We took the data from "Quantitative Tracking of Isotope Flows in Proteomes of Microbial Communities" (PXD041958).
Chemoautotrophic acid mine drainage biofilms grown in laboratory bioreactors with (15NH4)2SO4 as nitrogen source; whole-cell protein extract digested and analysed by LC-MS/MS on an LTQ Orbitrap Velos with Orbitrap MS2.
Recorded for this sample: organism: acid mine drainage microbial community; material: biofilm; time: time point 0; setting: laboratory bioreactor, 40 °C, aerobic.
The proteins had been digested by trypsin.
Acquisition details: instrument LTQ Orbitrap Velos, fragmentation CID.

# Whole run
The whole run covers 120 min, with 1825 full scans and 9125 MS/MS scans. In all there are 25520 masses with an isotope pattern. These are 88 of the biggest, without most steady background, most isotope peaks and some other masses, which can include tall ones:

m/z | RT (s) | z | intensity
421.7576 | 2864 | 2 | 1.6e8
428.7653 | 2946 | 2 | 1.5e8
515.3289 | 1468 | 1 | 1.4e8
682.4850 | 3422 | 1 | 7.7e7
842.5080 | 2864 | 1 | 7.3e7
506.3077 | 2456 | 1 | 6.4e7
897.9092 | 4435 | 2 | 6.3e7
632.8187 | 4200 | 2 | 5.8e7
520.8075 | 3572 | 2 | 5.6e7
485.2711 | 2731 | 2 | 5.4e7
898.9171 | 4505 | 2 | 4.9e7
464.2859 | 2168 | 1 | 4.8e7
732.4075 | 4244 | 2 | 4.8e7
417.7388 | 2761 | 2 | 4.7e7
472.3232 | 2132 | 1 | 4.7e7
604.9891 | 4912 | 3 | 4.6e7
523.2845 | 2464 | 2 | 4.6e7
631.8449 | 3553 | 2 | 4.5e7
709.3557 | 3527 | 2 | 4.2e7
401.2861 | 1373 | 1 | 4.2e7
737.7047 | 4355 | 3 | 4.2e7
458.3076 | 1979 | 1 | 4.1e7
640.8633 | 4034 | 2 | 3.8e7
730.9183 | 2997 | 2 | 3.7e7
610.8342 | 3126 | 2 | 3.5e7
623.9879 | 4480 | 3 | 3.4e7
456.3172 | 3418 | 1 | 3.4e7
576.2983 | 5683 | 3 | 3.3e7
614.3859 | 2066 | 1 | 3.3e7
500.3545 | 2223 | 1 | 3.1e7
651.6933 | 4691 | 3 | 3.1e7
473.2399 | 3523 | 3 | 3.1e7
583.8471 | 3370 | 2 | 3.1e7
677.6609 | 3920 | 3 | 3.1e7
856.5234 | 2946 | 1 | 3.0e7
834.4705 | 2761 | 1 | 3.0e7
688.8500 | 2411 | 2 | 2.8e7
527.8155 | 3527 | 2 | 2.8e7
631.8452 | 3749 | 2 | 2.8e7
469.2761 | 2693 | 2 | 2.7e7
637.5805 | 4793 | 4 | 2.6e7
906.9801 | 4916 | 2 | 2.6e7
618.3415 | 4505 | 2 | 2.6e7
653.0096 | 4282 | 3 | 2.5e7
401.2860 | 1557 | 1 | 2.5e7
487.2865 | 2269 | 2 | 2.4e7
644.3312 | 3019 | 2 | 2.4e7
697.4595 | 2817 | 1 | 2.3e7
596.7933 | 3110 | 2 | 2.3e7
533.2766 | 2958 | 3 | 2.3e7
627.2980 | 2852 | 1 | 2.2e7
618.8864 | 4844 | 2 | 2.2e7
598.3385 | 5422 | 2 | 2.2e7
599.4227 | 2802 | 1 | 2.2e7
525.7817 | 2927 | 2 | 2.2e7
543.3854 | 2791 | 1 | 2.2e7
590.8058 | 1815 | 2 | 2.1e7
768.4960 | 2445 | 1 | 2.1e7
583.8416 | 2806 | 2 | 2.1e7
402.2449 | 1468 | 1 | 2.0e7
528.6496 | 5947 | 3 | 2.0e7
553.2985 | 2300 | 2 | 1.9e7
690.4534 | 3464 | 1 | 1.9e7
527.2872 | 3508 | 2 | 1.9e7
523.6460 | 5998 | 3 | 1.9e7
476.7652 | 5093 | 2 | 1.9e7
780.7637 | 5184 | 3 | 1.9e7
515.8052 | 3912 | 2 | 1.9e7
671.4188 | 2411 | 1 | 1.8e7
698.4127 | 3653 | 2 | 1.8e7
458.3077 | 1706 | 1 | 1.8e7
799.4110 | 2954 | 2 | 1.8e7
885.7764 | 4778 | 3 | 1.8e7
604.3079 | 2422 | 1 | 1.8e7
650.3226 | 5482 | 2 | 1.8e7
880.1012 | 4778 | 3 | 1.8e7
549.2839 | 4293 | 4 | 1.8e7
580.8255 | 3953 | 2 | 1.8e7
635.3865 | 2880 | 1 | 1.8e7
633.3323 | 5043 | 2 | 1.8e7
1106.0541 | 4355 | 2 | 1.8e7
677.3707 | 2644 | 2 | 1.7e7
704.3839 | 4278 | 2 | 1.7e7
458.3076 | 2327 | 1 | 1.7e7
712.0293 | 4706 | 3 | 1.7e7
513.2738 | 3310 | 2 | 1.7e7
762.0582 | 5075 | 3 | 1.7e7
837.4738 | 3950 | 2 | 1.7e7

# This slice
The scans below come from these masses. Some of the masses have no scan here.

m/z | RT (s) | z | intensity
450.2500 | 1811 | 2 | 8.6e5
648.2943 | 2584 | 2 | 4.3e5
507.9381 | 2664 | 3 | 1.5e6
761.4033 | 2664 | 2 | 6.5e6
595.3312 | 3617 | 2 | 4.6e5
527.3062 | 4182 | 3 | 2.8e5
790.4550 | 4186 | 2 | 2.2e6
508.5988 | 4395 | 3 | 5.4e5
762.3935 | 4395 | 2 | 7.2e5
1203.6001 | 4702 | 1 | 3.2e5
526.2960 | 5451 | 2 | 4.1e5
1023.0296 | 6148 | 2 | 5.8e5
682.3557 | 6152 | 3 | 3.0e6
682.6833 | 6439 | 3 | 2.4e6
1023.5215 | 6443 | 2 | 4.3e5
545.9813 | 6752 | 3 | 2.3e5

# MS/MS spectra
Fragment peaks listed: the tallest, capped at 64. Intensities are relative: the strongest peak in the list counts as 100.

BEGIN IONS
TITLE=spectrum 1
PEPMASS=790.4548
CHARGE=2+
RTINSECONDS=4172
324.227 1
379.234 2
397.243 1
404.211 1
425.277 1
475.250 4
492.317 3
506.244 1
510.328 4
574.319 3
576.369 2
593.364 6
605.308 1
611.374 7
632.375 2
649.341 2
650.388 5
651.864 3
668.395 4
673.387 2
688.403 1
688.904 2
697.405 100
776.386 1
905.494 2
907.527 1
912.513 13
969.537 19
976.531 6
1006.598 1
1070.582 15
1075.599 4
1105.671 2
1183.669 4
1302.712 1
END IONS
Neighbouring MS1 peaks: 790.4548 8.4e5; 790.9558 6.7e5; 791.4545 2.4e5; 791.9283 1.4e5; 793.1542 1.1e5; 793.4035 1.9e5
Peaks accounted for: 404.211 -> y3; 475.250 -> y4; 574.319 -> y5; 673.387 -> y6; 912.513 -> y9; 969.537 -> y10; 1070.582 -> y11; 1183.669 -> y12; 697.405 -> y14 2+; 397.243 -> b4; 510.328 -> b5; 611.374 -> b6; 668.395 -> b7; 907.527 -> b10; 1006.598 -> b11; 688.403 -> y14-H2O 2+; 379.234 -> b4-H2O; 492.317 -> b5-H2O; 593.364 -> b6-H2O; 650.388 -> b7-H2O; 324.227 -> int PII; 425.277 -> int PIIT; 688.904 -> y14-H2O 2+ isotope
Putative IDs:
#1 SVPIITGPAAVVAEQK (99%)

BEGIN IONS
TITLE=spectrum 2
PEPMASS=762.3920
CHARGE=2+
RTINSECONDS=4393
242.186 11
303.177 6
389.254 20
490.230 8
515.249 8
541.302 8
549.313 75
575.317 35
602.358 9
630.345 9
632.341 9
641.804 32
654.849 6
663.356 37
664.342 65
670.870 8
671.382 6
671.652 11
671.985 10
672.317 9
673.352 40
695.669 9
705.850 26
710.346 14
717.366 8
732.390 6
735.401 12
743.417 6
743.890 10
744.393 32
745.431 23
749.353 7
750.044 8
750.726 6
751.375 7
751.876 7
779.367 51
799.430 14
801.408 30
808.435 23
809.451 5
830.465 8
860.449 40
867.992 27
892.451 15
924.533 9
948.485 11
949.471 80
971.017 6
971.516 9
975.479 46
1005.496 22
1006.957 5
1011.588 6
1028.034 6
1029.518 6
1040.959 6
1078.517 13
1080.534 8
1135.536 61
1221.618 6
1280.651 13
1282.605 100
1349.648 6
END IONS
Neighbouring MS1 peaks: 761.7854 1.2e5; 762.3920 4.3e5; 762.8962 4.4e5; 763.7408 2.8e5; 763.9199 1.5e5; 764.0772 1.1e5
Peaks accounted for: 303.177 -> y2; 549.313 -> y4; 664.342 -> y5; 779.367 -> y6; 892.451 -> y7; 949.471 -> y8; 1078.517 -> y9; 1135.536 -> y10; 1282.605 -> y11; 641.804 -> y11 2+; 705.850 -> y12 2+; 242.186 -> b2; 389.254 -> b3; 575.317 -> b5; 632.341 -> b6; 745.431 -> b7; 860.449 -> b8; 975.479 -> b9; 1221.618 -> b11; 490.230 -> int DFVQ
Putative IDs:
#1 LKFGEGIDDFVQR (99%)

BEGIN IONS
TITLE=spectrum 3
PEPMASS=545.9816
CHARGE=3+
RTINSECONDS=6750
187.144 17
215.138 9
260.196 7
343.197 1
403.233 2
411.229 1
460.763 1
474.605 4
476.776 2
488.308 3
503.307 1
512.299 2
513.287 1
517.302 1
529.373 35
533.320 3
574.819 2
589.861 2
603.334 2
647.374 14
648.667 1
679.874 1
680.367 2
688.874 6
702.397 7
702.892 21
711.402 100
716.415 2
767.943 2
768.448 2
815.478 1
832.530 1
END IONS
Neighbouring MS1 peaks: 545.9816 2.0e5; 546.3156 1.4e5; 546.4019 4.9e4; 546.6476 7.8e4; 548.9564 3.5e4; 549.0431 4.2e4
Peaks accounted for: 260.196 -> y2; 488.308 -> y4; 603.334 -> y5; 716.415 -> y6; 815.478 -> y7; 476.776 -> y8 2+; 533.320 -> y9 2+; 589.861 -> y10 2+; 647.374 -> y11 2+; 711.402 -> y12 2+; 474.605 -> y12 3+; 767.943 -> y13 2+; 512.299 -> y13 3+; 215.138 -> b2; 343.197 -> b3; 411.229 -> b7 2+; 460.763 -> b8 2+; 517.302 -> b9 2+; 574.819 -> b10 2+; 688.874 -> b12 2+; 702.397 -> y12-H2O 2+; 702.892 -> y12-NH3 2+; 679.874 -> b12-H2O 2+; 187.144 -> a2; 768.448 -> y13 2+ isotope
Putative IDs:
#1 TLQDLLHVLDLDLK (99%)

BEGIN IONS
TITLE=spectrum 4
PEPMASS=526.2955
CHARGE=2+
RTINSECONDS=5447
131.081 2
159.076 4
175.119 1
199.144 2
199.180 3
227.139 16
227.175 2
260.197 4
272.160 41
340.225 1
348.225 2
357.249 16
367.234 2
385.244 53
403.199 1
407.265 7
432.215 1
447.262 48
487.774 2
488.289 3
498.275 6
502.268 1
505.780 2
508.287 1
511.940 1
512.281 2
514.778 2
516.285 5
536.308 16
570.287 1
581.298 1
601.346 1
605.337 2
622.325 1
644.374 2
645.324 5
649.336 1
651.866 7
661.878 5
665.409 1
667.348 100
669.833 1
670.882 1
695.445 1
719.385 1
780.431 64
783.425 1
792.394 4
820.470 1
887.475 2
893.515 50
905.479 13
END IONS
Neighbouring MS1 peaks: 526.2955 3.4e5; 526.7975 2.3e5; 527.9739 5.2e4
Peaks accounted for: 260.197 -> y2; 407.265 -> y3; 536.308 -> y4; 667.348 -> y5; 780.431 -> y6; 893.515 -> y7; 447.262 -> y7 2+; 159.076 -> b2; 272.160 -> b3; 385.244 -> b4; 516.285 -> b5; 645.324 -> b6; 792.394 -> b7; 905.479 -> b8; 649.336 -> y5-H2O; 367.234 -> b4-H2O; 498.275 -> b5-H2O; 887.475 -> b8-H2O; 131.081 -> a2; 357.249 -> a4; 488.289 -> a5; 199.180 -> int LI-CO; 227.175 -> int LI
Putative IDs:
#1 SALIMEFLK (99%)

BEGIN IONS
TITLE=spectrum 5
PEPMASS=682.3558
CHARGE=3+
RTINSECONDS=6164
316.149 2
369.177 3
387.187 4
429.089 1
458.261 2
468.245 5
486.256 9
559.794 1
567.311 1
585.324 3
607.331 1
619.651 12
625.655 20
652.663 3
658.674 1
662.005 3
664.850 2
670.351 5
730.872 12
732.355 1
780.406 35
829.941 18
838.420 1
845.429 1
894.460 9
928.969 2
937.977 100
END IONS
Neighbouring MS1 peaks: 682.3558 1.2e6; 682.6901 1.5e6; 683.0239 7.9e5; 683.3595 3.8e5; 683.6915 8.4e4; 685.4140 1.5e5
Peaks accounted for: 670.351 -> y6; 559.794 -> y10 2+; 730.872 -> y13 2+; 780.406 -> y14 2+; 829.941 -> y15 2+; 894.460 -> y16 2+; 937.977 -> y17 2+; 625.655 -> y17 3+; 658.674 -> y18 3+; 387.187 -> b4; 486.256 -> b5; 585.324 -> b6; 664.850 -> y12-NH3 2+; 928.969 -> y17-H2O 2+; 369.177 -> b4-H2O; 468.245 -> b5-H2O; 567.311 -> b6-H2O; 458.261 -> a5; 316.149 -> int VSE
Putative IDs:
#1 AVSEVVDQVFSTITDHVAK (90%)

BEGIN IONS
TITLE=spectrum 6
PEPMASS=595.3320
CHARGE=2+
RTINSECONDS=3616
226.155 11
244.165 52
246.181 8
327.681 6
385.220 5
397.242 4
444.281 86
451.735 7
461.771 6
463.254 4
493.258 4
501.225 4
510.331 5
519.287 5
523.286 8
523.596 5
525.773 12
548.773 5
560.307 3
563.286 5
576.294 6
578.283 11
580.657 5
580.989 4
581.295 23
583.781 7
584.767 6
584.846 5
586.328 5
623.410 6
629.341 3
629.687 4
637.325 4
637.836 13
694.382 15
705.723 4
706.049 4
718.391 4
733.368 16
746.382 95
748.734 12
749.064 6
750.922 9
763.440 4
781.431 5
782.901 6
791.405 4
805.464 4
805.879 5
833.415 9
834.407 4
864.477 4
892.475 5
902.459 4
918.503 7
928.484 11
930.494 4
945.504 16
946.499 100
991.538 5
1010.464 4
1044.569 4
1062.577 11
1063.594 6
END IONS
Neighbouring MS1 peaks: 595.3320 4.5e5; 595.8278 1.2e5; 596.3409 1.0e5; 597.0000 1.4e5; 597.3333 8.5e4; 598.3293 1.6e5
Peaks accounted for: 244.165 -> y2; 444.281 -> y4; 385.220 -> b3; 746.382 -> b6; 833.415 -> b7; 946.499 -> b8; 226.155 -> y2-H2O; 928.484 -> b8-H2O; 718.391 -> a6; 918.503 -> a8; 586.328 -> precursor-H2O 2+
Putative IDs:
#1 RVEFVDSLPK (90%)

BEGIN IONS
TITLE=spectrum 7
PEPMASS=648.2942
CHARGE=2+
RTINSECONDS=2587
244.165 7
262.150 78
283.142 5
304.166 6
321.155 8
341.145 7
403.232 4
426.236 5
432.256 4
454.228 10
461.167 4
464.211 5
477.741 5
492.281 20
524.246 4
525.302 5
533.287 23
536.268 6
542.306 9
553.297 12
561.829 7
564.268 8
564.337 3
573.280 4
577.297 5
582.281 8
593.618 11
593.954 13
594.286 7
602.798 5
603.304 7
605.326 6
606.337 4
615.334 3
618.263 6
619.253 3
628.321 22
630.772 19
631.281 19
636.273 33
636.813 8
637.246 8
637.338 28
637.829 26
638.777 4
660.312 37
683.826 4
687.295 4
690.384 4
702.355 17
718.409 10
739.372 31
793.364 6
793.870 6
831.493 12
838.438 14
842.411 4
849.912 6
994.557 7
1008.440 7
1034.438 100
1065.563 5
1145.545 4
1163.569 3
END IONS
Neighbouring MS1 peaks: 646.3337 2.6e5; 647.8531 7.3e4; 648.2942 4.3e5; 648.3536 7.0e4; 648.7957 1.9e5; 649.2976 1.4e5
Peaks accounted for: 262.150 -> y2; 636.273 -> y5; 1008.440 -> y9; 660.312 -> b6; 1034.438 -> b9; 618.263 -> y5-H2O; 619.253 -> y5-NH3
Putative IDs:
#1 MRGLSDQMDSR (35%)

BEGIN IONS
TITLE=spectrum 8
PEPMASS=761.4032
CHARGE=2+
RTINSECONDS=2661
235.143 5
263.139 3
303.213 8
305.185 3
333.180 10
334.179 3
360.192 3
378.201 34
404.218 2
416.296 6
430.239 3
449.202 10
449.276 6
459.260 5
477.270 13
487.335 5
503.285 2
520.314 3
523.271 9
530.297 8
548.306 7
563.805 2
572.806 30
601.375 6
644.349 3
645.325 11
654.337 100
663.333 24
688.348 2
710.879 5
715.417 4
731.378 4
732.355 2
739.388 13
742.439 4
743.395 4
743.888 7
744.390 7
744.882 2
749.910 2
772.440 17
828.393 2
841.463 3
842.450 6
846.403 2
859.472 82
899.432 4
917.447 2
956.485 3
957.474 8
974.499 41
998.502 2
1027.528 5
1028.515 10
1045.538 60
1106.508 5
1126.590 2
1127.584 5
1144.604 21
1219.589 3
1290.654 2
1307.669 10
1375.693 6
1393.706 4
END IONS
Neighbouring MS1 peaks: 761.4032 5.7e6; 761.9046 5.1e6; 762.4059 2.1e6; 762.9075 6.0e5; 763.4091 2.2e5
Peaks accounted for: 303.213 -> y2; 416.296 -> y3; 487.335 -> y4; 601.375 -> y5; 715.417 -> y6; 772.440 -> y7; 859.472 -> y8; 430.239 -> y8 2+; 974.499 -> y9; 1045.538 -> y10; 523.271 -> y10 2+; 1144.604 -> y11; 572.806 -> y11 2+; 1307.669 -> y12; 654.337 -> y12 2+; 710.879 -> y13 2+; 378.201 -> b3; 477.270 -> b4; 548.306 -> b5; 663.333 -> b6; 1106.508 -> b11; 1219.589 -> b12; 1375.693 -> b13; 688.348 -> b13 2+; 841.463 -> y8-H2O; 842.450 -> y8-NH3; 956.485 -> y9-H2O; 957.474 -> y9-NH3; 1027.528 -> y10-H2O; 1028.515 -> y10-NH3; 1126.590 -> y11-H2O; 1127.584 -> y11-NH3; 563.805 -> y11-H2O 2+; 360.192 -> b3-H2O; 459.260 -> b4-H2O; 530.297 -> b5-H2O; 645.325 -> b6-H2O; 732.355 -> b7-H2O; 449.276 -> a4; 520.314 -> a5; 235.143 -> int YV-CO; 263.139 -> int YV; 449.202 -> int YVAD
Putative IDs:
#1 TLYVADSGNNAIRK (99%)

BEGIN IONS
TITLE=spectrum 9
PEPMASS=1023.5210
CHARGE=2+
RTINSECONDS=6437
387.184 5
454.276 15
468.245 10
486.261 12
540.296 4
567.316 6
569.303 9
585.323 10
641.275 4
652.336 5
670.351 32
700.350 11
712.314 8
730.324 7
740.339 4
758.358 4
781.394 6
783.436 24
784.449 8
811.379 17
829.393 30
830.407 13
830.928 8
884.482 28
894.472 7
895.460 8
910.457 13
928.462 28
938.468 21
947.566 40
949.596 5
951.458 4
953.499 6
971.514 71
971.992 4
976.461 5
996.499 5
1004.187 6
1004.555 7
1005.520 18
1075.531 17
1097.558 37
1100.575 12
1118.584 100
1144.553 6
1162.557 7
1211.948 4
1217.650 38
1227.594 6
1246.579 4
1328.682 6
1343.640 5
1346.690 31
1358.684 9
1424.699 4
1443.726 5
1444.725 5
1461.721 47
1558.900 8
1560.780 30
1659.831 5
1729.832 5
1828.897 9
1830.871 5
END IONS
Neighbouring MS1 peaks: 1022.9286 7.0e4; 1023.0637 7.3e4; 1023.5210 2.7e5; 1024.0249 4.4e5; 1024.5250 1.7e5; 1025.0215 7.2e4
Against scan 5, this peptide measures about 0.98 Da heavier. Recurring here: scan 5's b4, b6 and y6. Shifted by that mass, divided by the ion's charge: scan 5's y17 2+ to 938.468.
Peaks accounted for: 454.276 -> y4; 569.303 -> y5; 670.351 -> y6; 783.436 -> y7; 884.482 -> y8; 971.514 -> y9; 1118.584 -> y10; 1217.650 -> y11; 1346.690 -> y12; 1461.721 -> y13; 1560.780 -> y14; 938.468 -> y17 2+; 387.184 -> b4; 585.323 -> b6; 700.350 -> b7; 829.393 -> b8; 928.462 -> b9; 1075.531 -> b10; 1162.557 -> b11; 1729.832 -> b16; 1828.897 -> b17; 652.336 -> y6-H2O; 953.499 -> y9-H2O; 1100.575 -> y10-H2O; 1328.682 -> y12-H2O; 468.245 -> b5-H2O; 567.316 -> b6-H2O; 811.379 -> b8-H2O; 910.457 -> b9-H2O; 1144.553 -> b11-H2O; 1246.579 -> b12-NH3; 1358.684 -> b13-H2O
Putative IDs:
#1 AVSEVVDQ(deam)VFSTITDHVAK (99%)

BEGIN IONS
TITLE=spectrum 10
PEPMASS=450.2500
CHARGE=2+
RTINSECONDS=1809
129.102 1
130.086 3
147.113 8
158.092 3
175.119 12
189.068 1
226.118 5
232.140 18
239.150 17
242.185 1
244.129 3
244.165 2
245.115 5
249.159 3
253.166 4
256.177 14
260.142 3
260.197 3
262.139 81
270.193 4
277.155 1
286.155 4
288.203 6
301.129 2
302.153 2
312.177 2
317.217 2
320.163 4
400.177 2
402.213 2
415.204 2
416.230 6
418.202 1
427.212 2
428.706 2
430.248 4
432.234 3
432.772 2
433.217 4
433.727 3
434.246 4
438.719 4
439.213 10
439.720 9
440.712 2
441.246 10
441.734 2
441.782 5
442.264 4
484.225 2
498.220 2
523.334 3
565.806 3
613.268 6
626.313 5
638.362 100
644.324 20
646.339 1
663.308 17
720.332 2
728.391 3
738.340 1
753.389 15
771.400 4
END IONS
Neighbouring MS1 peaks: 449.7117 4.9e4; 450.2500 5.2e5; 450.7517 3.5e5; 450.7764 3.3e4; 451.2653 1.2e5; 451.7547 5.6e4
Peaks accounted for: 147.113 -> y1; 262.139 -> y2; 644.324 -> y6; 256.177 -> b2; 523.334 -> b5; 638.362 -> b6; 753.389 -> b7; 129.102 -> y1-H2O; 130.086 -> y1-NH3; 244.129 -> y2-H2O; 245.115 -> y2-NH3; 626.313 -> y6-H2O; 239.150 -> b2-NH3; 253.166 -> b5-H2O 2+; 441.246 -> precursor-H2O 2+; 441.734 -> precursor-NH3 2+; 498.220 -> int PGLDD
Putative IDs:
#1 VRPGLDDK (50%)

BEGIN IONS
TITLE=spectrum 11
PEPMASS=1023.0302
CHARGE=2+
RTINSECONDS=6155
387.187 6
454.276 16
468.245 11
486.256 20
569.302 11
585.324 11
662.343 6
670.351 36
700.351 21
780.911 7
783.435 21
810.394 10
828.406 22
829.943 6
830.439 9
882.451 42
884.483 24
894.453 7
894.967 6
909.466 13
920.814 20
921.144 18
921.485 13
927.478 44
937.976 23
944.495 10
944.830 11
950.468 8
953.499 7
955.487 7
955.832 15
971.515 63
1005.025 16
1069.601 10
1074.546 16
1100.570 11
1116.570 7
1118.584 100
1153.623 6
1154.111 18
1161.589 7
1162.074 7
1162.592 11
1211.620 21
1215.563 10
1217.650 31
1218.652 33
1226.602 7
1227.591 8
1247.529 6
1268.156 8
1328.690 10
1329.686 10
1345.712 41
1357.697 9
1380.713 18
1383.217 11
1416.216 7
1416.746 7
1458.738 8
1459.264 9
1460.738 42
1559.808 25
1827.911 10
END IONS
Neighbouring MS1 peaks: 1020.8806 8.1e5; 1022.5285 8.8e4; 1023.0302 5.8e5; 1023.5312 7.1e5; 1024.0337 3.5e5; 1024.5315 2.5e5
The same neutral mass as scan 5, in a different charge state and at about the same time. Shared peaks include scan 5's b4, b5, b6, y6, y15 2+, y16 2+ and y17 2+.
Peaks accounted for: 454.276 -> y4; 569.302 -> y5; 670.351 -> y6; 783.435 -> y7; 884.483 -> y8; 971.515 -> y9; 1118.584 -> y10; 1217.650 -> y11; 1345.712 -> y12; 1460.738 -> y13; 1559.808 -> y14; 829.943 -> y15 2+; 894.453 -> y16 2+; 937.976 -> y17 2+; 387.187 -> b4; 486.256 -> b5; 585.324 -> b6; 700.351 -> b7; 828.406 -> b8; 927.478 -> b9; 1074.546 -> b10; 1827.911 -> b17; 953.499 -> y9-H2O; 1100.570 -> y10-H2O; 1328.690 -> y12-NH3; 468.245 -> b5-H2O; 810.394 -> b8-H2O; 909.466 -> b9-H2O; 1357.697 -> b13-H2O; 1458.738 -> b14-H2O; 830.439 -> y15 2+ isotope; 1218.652 -> y11 isotope; 1329.686 -> y12-NH3 isotope
Putative IDs:
#1 AVSEVVDQVFSTITDHVAK (99%)

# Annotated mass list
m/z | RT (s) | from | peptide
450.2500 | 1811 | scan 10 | VRPGLDDK (uncertain)
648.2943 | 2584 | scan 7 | MRGLSDQMDSR (only a guess)
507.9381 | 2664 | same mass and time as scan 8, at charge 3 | TLYVADSGNNAIRK
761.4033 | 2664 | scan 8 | TLYVADSGNNAIRK
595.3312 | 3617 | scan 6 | RVEFVDSLPK
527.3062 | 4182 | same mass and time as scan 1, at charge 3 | SVPIITGPAAVVAEQK
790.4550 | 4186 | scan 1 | SVPIITGPAAVVAEQK
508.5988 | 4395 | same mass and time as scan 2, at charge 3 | LKFGEGIDDFVQR
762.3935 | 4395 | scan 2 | LKFGEGIDDFVQR
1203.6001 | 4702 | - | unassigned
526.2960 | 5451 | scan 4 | SALIMEFLK
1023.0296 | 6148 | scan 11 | AVSEVVDQVFSTITDHVAK
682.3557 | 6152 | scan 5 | AVSEVVDQVFSTITDHVAK
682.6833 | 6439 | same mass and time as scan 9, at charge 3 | AVSEVVDQ(deam)VFSTITDHVAK
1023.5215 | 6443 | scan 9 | AVSEVVDQ(deam)VFSTITDHVAK
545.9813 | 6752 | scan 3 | TLQDLLHVLDLDLK